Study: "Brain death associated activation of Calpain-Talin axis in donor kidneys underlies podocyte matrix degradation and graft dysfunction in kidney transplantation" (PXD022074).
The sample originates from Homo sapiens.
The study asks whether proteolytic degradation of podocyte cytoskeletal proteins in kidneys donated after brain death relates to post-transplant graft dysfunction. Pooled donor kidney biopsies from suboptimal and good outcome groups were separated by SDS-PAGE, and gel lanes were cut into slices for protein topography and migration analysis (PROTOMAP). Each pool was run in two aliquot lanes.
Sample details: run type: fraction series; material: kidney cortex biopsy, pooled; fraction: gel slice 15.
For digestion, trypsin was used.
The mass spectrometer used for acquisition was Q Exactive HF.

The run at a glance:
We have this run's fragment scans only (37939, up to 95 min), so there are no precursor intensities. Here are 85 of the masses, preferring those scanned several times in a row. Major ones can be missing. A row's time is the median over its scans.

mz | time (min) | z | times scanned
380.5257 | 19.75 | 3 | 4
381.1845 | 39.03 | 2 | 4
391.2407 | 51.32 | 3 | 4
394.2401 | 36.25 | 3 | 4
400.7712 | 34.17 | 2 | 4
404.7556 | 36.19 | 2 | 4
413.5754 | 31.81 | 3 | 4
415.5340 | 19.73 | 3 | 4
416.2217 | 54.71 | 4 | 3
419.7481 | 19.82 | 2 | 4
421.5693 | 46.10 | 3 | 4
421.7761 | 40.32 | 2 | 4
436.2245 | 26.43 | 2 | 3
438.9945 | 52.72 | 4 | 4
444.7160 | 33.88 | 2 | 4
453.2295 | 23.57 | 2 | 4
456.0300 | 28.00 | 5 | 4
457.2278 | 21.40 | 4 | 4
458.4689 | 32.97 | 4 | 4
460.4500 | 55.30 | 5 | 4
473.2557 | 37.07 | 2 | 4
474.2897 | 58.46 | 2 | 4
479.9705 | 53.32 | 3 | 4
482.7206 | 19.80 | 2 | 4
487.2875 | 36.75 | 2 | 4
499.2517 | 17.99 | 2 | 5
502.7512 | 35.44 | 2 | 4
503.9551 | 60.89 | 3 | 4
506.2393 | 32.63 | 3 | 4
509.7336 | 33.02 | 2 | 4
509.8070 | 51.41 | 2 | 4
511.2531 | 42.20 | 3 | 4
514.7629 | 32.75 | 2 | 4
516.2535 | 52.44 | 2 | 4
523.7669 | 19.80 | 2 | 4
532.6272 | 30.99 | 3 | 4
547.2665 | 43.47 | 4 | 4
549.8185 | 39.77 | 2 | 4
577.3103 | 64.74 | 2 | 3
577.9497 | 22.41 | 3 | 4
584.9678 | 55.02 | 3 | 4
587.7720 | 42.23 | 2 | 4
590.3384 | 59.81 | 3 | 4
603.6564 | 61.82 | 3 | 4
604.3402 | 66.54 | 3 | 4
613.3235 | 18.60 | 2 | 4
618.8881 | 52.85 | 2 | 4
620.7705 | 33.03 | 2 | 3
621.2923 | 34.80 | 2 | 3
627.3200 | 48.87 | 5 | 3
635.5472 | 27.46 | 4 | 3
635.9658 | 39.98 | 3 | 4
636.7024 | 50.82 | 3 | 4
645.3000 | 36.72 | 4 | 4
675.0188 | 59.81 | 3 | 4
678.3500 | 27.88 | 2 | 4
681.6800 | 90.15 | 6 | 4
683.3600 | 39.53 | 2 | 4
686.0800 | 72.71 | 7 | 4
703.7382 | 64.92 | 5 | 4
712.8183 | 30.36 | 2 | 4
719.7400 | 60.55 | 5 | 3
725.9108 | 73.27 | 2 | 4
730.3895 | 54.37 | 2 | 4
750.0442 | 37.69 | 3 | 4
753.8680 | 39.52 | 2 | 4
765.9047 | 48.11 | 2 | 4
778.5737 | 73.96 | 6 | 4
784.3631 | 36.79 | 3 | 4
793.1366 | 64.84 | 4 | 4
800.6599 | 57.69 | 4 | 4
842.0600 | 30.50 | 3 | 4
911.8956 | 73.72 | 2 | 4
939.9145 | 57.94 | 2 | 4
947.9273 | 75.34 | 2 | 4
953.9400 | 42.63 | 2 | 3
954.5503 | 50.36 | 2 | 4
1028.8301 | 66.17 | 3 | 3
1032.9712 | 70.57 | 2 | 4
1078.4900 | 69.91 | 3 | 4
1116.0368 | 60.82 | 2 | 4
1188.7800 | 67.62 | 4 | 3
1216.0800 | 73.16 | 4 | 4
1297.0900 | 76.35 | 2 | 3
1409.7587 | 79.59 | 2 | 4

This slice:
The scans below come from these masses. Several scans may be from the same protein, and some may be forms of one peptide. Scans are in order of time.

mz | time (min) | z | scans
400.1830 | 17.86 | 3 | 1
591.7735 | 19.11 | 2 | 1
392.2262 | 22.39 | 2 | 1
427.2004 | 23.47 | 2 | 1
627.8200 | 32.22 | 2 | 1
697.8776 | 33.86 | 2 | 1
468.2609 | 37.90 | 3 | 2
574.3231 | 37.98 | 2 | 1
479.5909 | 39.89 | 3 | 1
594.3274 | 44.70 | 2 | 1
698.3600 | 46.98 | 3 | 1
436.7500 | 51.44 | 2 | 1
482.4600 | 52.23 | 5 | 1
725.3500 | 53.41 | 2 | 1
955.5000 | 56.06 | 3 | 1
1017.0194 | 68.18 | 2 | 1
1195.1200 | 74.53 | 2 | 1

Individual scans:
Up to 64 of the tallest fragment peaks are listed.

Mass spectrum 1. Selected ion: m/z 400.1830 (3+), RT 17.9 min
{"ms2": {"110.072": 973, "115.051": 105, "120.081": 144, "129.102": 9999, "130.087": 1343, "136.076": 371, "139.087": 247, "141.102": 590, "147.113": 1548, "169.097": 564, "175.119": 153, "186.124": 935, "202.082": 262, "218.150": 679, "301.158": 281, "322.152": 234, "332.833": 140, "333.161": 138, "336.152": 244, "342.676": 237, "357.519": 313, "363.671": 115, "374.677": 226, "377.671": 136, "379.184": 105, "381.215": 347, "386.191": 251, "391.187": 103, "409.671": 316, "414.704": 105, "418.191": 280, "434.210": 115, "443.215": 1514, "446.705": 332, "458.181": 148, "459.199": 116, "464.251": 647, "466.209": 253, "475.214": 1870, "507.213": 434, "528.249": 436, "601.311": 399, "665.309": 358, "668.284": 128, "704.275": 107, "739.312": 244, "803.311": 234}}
Assignments:
110.072,Imm-H
129.102,y1-H2O
130.087,y1-NH3
136.076,Imm-Y
147.113,y1
169.097,b2-NH3
186.124,b2
202.082,int GGS
218.150,y2
301.158,y5-CH4SO^2
333.161,y5^2
336.152,b7^2
381.215,y3
409.671,b8^2
464.251,y4-CH4SO
475.214,y9-CH4SO^2
507.213,y9^2
528.249,y4
601.311,y5-CH4SO
665.309,y5
Hits:
* GKGGSM[+15.9949]HM[+15.9949]YAK | 99%
Protein: Pyruvate dehydrogenase E1 component subunit alpha, somatic form, mitochondrial (PDHA1, P08559)

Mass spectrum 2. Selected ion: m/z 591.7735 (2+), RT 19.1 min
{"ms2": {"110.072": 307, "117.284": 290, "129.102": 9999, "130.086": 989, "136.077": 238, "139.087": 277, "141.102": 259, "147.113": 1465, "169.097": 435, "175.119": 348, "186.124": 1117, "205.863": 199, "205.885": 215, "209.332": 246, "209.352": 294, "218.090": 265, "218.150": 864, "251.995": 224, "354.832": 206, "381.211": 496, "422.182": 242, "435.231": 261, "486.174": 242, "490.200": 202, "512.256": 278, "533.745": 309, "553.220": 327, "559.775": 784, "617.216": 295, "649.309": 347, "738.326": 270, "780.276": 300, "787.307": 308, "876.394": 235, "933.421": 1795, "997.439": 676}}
Compared with scan 1, the neutral mass is about 15.99 Da lighter. Recurring here: that scan's b2, y1, y2 and y3. Shifted by that mass: scan 1's y4 to 512.256, y5 to 649.309.
Assignments:
110.072,Imm-H
129.102,y1-H2O
130.086,y1-NH3
136.077,Imm-Y
147.113,y1
169.097,b2-NH3
186.124,b2
218.150,y2
381.211,y3
512.256,y4
559.775,parent-CH4SO^2
649.309,y5
933.421,y9-CH4SO
997.439,y9
Hits:
* GKGGSM[+15.9949]HMYAK | 99%
Protein: Pyruvate dehydrogenase E1 component subunit alpha, somatic form, mitochondrial (PDHA1, P08559)

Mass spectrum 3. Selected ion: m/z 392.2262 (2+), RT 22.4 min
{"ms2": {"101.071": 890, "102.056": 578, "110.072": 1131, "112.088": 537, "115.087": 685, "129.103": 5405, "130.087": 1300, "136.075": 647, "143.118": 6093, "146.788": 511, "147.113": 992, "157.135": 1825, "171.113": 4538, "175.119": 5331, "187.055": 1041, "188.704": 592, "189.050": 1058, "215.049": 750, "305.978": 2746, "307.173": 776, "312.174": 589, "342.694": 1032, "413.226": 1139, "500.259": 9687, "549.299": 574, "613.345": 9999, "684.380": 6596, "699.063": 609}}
Assignments:
110.072,Imm-H
112.088,Imm-R-NH3
143.118,a2
171.113,b2
175.119,y1
307.173,y5^2
312.174,y2
342.694,y6^2
413.226,y3
500.259,y4
613.345,y5
684.380,y6
Hits:
* VALSTHR | 99%
Protein: Phosphorylase b kinase gamma catalytic chain, liver/testis isoform (PHKG2, P15735)

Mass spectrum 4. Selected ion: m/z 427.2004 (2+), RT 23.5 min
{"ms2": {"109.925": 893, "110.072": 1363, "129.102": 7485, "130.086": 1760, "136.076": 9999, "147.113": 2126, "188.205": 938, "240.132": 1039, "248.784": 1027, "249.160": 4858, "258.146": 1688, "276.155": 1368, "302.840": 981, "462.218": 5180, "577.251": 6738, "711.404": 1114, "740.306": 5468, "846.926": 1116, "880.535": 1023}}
Assignments:
129.102,y1-H2O
130.086,y1-NH3
136.076,Imm-Y
147.113,y1
249.160,a2
258.146,y2-H2O
276.155,y2
462.218,y4
577.251,y5
740.306,y6
Hits:
* IYDGEEK | 99%
Protein: Vacuolar protein-sorting-associated protein 36 (VPS36, Q86VN1)

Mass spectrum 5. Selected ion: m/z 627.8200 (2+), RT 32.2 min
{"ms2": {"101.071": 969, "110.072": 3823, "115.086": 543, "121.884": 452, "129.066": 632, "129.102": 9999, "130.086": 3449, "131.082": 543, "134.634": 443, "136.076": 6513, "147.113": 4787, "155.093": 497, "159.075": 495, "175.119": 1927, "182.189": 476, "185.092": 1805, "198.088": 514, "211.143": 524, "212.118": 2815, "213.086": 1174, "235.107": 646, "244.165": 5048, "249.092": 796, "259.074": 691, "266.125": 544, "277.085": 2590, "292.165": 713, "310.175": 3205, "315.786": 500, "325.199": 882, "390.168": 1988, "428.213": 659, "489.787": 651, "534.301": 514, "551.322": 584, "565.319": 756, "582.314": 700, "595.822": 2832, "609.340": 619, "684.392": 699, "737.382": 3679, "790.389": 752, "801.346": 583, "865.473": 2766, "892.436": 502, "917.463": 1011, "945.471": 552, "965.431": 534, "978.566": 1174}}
Assignments:
101.071,Imm-Q
129.102,y1-H2O
130.086,y1-NH3
136.076,Imm-Y
147.113,y1
213.086,b2-CH4SO
249.092,a2
259.074,b2-H2O
277.085,b2
292.165,y2-H2O
310.175,y2
390.168,b3
428.213,int ADQL
489.787,y8^2
534.301,y4-NH3
551.322,y4
595.822,parent-CH4SO^2
737.382,y6
865.473,y7
945.471,b8
978.566,y8
Hits:
* M[+15.9949]ELKADQLYK | 90%
Protein: Pyruvate dehydrogenase E1 component subunit alpha, somatic form, mitochondrial (PDHA1, P08559) (or a close relative)

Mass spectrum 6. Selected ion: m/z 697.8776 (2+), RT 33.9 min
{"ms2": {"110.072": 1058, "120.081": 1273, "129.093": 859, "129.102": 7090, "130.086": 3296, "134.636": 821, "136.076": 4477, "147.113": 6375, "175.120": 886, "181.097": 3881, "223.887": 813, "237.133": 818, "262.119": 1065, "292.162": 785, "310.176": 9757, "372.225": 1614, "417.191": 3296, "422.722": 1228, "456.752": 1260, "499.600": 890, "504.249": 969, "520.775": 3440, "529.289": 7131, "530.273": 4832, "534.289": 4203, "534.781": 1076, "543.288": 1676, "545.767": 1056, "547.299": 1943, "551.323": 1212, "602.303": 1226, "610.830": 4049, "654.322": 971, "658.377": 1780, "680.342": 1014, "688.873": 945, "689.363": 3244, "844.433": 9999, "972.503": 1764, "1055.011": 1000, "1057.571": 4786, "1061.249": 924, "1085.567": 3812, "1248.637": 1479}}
Relative to scan 5, the neutral mass is about 140.12 Da heavier. Recurring here: scan 5's y1, y2 and y4. Moved by the same mass: scan 5's b2 to 417.191 (b3 here), b3 to 530.273 (b4 here), b8 to 1085.567 (b9 here).
Assignments:
129.102,y1-H2O
130.086,y1-NH3
136.076,Imm-Y
147.113,y1
310.176,y2
417.191,b3
422.722,b7^2
530.273,b4
534.289,y4-NH3
534.781,b9-NH3^2
543.288,b9^2
551.323,y4
610.830,y10-H2O^2
658.377,b5
688.873,parent-H2O^2
689.363,parent-NH3^2
844.433,b7
972.503,b8
1085.567,b9
1248.637,b10
Hits:
* RMELKADQLYK | 99%
Protein: Pyruvate dehydrogenase E1 component subunit alpha, somatic form, mitochondrial (PDHA1, P08559) (or a close relative)

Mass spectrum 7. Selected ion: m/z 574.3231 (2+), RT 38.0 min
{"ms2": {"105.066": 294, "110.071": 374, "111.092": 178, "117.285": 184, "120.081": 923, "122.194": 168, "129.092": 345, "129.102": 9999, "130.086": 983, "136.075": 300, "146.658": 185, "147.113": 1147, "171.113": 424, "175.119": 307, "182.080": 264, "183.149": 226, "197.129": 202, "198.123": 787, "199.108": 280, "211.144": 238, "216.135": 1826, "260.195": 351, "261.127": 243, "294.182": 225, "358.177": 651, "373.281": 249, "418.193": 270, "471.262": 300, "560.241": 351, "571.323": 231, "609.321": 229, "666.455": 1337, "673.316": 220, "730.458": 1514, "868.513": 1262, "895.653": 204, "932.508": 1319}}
Assignments:
129.102,y1-H2O
130.086,y1-NH3
147.113,y1
198.123,b2-H2O
199.108,b2-NH3
216.135,b2
260.195,y2
358.177,int PIM[+15.9949]
373.281,y3
418.193,b4
471.262,int PIM[+15.9949]L
666.455,y6-CH4SO
730.458,y6
868.513,y8-CH4SO
932.508,y8
Hits:
* SKSDPIM[+15.9949]LLK | 99%
Protein: Pyruvate dehydrogenase E1 component subunit alpha, somatic form, mitochondrial (PDHA1, P08559)

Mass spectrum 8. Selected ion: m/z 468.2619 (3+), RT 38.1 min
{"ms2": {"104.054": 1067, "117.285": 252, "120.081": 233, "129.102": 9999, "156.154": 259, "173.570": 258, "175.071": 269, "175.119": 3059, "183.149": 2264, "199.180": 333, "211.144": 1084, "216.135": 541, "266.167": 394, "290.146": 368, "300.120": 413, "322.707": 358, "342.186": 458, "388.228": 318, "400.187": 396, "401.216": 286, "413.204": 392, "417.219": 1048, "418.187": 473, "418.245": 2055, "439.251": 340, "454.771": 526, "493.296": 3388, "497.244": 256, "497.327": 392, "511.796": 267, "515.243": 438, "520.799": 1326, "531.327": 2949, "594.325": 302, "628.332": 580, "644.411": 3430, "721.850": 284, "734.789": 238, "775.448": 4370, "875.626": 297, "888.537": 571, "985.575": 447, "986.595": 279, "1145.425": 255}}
Relative to scan 7, this peptide measures about 255.13 Da heavier. The peaks in common include scan 7's b2 and b4. Shifted by that mass: that scan's y6 to 985.575 (y8 here).
Assignments:
104.054,Imm-M
175.119,y1
183.149,int PI-CO
211.144,int PI
216.135,b2
266.167,y4^2
290.146,y2
300.120,int SDP
322.707,y5^2
342.186,int PIM
388.228,y6^2
400.187,b4-H2O
401.216,y3-NH3
413.204,int SDPI
418.187,b4
418.245,y3
439.251,y11^3
493.296,y8^2
497.244,b5-H2O
515.243,b5
531.327,y4
594.325,y10^2
628.332,b6
644.411,y5
775.448,y6
888.537,y7
985.575,y8
Hits:
* SKSDPIMLLKDR | 98%
Protein: Pyruvate dehydrogenase E1 component subunit alpha, somatic form, mitochondrial (PDHA1, P08559)

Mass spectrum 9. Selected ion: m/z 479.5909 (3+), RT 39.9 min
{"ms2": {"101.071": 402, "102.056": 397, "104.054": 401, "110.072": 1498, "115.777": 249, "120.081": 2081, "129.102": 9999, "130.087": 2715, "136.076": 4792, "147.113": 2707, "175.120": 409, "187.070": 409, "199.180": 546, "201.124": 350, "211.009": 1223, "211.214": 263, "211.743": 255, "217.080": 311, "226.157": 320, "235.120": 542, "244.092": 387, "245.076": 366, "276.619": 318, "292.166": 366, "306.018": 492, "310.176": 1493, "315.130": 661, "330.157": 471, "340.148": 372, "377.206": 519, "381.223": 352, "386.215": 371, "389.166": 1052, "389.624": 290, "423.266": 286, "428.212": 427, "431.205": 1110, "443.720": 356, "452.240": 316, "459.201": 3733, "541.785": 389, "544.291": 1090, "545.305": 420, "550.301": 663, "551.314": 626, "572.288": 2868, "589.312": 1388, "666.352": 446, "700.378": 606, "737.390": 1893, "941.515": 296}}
Against scan 6, this peptide measures about 42.01 Da heavier. The peaks in common include scan 6's y1, y2 and y4. Shifted by that mass, divided by the ion's charge: scan 6's b3 to 459.201, b4 to 572.288, b5 to 700.378, b7^2 to 443.720.
Assignments:
101.071,Imm-Q
102.056,Imm-E
104.054,Imm-M
129.102,y1-H2O
130.087,y1-NH3
136.076,Imm-Y
147.113,y1
187.070,int AD
244.092,int DQ
292.166,y2-H2O
310.176,y2
315.130,int ADQ
330.157,b2
377.206,b6-H2O^2
386.215,b6^2
423.266,y3
428.212,int ADQL
431.205,a3
443.720,b7^2
459.201,b3
544.291,a4
545.305,y9-H2O^2
551.314,y4
572.288,b4
666.352,y5
700.378,b5
737.390,y6
Hits:
* [+42.0106]-RMELKADQLYK | 85%
* other | 15%
Protein: Pyruvate dehydrogenase E1 component subunit alpha, somatic form, mitochondrial (PDHA1, P08559) (or a close relative)

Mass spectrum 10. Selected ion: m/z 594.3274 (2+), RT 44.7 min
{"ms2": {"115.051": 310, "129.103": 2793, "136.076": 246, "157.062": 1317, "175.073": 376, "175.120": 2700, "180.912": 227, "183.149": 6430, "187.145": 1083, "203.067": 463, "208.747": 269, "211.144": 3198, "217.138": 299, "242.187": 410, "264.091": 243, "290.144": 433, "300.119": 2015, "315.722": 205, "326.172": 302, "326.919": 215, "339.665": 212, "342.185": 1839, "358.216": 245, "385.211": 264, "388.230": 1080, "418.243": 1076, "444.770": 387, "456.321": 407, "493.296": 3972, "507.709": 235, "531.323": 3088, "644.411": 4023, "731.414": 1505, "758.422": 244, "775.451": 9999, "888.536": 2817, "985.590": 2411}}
Against scan 8, the neutral mass is about 215.12 Da lighter. The peaks in common include scan 8's y3, y4, y5, y6, y6^2, y7, y8 and y8^2. Moved by the same mass: that scan's b4 to 203.067 (b2 here), b5 to 300.119 (b3 here).
Assignments:
175.073,a2
175.120,y1
183.149,int PI-CO
203.067,b2
211.144,int PI
242.187,int LK
290.144,y2
300.119,b3
326.172,int DPI
342.185,int PIM
358.216,int IML
388.230,y6^2
418.243,y3
444.770,y7^2
493.296,y8^2
531.323,y4
644.411,y5
758.422,y6-NH3
775.451,y6
888.536,y7
985.590,y8
Hits:
* SDPIMLLKDR | 99%
Protein: Pyruvate dehydrogenase E1 component subunit alpha, somatic form, mitochondrial (PDHA1, P08559)

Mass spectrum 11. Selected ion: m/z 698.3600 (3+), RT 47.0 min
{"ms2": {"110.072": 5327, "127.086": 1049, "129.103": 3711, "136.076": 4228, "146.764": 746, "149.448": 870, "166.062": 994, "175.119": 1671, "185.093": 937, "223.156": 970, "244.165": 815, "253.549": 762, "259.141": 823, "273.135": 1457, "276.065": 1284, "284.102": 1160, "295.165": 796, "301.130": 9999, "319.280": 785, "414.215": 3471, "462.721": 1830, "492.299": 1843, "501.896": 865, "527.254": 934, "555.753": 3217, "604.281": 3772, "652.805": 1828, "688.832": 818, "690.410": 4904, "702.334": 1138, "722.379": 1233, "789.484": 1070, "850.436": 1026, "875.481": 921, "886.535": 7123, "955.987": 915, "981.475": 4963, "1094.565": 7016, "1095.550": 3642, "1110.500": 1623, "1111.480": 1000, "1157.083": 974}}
Assignments:
110.072,Imm-H
175.119,y1
259.141,y2-NH3
276.065,b2
462.721,b7^2
492.299,y9^2
555.753,b9^2
604.281,b10^2
652.805,b11^2
690.410,y6
702.334,b12^2
789.484,y7
886.535,y8
1110.500,b9
Hits:
* C[+57.0215]DLHRLEEGPPVTTVLTR | 90%
Protein: Pyruvate dehydrogenase E1 component subunit alpha, somatic form, mitochondrial (PDHA1, P08559)

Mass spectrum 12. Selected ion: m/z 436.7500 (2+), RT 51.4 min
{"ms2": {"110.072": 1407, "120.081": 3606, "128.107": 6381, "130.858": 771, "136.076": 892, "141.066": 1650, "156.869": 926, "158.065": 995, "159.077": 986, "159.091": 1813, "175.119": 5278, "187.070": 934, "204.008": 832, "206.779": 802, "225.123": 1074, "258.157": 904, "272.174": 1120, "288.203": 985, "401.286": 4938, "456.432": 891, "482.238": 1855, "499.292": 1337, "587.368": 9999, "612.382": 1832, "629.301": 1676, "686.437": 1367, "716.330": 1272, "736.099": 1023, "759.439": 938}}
Assignments:
159.077,a2
159.091,Imm-W
175.119,y1
187.070,b2
288.203,y2
401.286,y3
587.368,y4
686.437,y5
Hits:
* ADVWLIR | 90%
Protein: UDP-glucuronosyltransferase 2B7 (UGT2B7, P16662)

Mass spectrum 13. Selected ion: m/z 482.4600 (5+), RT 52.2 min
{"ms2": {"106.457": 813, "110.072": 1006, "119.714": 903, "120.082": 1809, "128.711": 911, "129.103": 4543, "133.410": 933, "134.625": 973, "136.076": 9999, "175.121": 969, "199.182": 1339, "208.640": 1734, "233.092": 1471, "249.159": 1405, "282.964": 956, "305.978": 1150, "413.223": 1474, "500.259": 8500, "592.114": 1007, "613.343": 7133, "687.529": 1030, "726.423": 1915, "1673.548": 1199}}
Assignments:
110.072,Imm-H
120.082,Imm-F
136.076,Imm-Y
175.121,y1
249.159,a2
413.223,y3
500.259,y4
613.343,y5
726.423,y6
Hits:
* IYDGEEKIKFDAGTLLLSTHR picked at isotope +2 | 90%
Protein: Vacuolar protein-sorting-associated protein 36 (VPS36, Q86VN1)

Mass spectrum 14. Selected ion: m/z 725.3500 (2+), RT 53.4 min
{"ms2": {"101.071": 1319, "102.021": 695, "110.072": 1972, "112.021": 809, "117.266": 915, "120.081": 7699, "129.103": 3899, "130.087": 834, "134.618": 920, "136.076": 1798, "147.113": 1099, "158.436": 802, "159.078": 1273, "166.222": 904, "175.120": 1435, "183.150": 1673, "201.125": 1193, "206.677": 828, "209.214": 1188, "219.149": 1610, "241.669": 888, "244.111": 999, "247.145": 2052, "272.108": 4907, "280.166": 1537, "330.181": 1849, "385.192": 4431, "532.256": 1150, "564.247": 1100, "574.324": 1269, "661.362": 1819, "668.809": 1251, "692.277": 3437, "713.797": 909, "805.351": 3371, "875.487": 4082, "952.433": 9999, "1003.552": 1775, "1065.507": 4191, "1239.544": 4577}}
Assignments:
120.081,Imm-F
175.120,y1
183.150,a2
244.111,int PC[+71.0371]-CO
272.108,int PC[+71.0371]
385.192,b3
532.256,y4
668.809,y10^2
692.277,y5
805.351,y6
952.433,y7
1065.507,y8
1239.544,y9
Hits:
* LPC[+71.0371]IFIC[+57.0215]ENNR | 90%
Protein: Pyruvate dehydrogenase E1 component subunit alpha, somatic form, mitochondrial (PDHA1, P08559)

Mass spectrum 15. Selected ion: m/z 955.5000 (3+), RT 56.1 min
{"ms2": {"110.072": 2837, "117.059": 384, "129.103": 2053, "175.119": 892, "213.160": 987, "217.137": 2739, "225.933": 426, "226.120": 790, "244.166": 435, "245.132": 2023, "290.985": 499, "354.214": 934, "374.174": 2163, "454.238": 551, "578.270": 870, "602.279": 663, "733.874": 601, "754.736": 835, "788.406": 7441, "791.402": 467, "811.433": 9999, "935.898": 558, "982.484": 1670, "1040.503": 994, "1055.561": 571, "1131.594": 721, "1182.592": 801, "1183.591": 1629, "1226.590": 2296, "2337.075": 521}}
Assignments: no ion series assigned
Hits: none found

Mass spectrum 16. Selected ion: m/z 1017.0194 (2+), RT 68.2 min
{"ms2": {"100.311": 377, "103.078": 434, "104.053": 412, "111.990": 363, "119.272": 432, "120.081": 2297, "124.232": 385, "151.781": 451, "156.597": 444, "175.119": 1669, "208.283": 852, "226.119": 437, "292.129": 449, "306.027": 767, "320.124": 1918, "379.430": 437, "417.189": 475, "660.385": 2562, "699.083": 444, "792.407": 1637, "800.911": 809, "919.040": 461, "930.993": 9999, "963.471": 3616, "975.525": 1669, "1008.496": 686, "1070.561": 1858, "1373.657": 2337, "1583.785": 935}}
Assignments:
104.053,Imm-M
120.081,Imm-F
175.119,y1
292.129,a3
320.124,b3
417.189,y3-NH3
660.385,y5
792.407,y14-NH3^2
800.911,y14^2
930.993,y16^2
963.471,y8
1008.496,parent-NH3^2
1070.561,b10
1373.657,b13
1583.785,y14-NH3
Hits:
* GDFIPGLRVDGMDILC[+57.0215]VR | 90%
Protein: Pyruvate dehydrogenase E1 component subunit alpha, somatic form, mitochondrial (PDHA1, P08559)

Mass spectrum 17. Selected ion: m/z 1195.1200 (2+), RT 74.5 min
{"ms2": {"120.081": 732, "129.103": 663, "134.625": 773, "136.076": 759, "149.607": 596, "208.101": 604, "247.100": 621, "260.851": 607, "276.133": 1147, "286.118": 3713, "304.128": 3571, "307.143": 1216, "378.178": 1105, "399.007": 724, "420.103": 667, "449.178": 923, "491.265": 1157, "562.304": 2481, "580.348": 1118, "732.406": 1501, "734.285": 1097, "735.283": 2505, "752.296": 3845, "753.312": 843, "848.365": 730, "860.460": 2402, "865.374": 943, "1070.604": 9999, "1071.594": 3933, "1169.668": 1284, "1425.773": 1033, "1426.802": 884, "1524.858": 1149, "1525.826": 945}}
Assignments:
120.081,Imm-F
129.103,y1-H2O
136.076,Imm-Y
276.133,a2
286.118,b2-H2O
304.128,b2
307.143,y2
378.178,y3
449.178,b3-H2O
491.265,y4
562.304,y5
732.406,y7
734.285,b7-H2O
735.283,b7-NH3
752.296,b7
848.365,b8-NH3
860.460,y9
865.374,b8
1070.604,y11
1169.668,y12
1425.773,y15
1524.858,y16
Hits:
* [+42.0106]-NFYGGNGIVGAQVPLGAGIALAC[+57.0215]K | 85%
* other | 15%
Protein: Pyruvate dehydrogenase E1 component subunit alpha, somatic form, mitochondrial (PDHA1, P08559)

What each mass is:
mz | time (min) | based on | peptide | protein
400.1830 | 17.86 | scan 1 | GKGGSM[+15.9949]HM[+15.9949]YAK | PDHA1
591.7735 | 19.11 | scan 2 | GKGGSM[+15.9949]HMYAK | PDHA1
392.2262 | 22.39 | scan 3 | VALSTHR | PHKG2
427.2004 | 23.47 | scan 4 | IYDGEEK | VPS36
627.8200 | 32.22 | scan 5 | M[+15.9949]ELKADQLYK | PDHA1 (or a close relative)
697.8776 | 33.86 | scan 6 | RMELKADQLYK | PDHA1 (or a close relative)
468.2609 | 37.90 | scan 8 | SKSDPIMLLKDR | PDHA1
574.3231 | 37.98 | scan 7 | SKSDPIM[+15.9949]LLK | PDHA1
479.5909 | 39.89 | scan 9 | [+42.0106]-RMELKADQLYK | PDHA1 (or a close relative)
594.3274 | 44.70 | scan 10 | SDPIMLLKDR | PDHA1
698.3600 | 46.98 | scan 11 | C[+57.0215]DLHRLEEGPPVTTVLTR | PDHA1
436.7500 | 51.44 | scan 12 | ADVWLIR | UGT2B7
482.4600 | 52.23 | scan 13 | IYDGEEKIKFDAGTLLLSTHR picked at isotope +2 | VPS36
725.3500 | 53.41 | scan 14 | LPC[+71.0371]IFIC[+57.0215]ENNR | PDHA1
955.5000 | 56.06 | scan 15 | unassigned | -
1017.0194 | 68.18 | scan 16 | GDFIPGLRVDGMDILC[+57.0215]VR | PDHA1
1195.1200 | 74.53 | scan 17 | [+42.0106]-NFYGGNGIVGAQVPLGAGIALAC[+57.0215]K | PDHA1

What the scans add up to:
- Scans 1, 2, 5, 6, 7, 8, 9, 10, 11, 14, 16 and 17: 10 peptides of Pyruvate dehydrogenase E1 component subunit alpha, somatic form, mitochondrial (PDHA1, P08559). These scans cover residues 41-58, 73-83, 148-182, 216-226, 246-263 and 312-323 of its 390 residues. 2 of the peptides could also come from a close relative.
- Scans 4 and 13: 2 peptides of Vacuolar protein-sorting-associated protein 36 (VPS36, Q86VN1). These scans cover residues 26-46 of its 386 residues.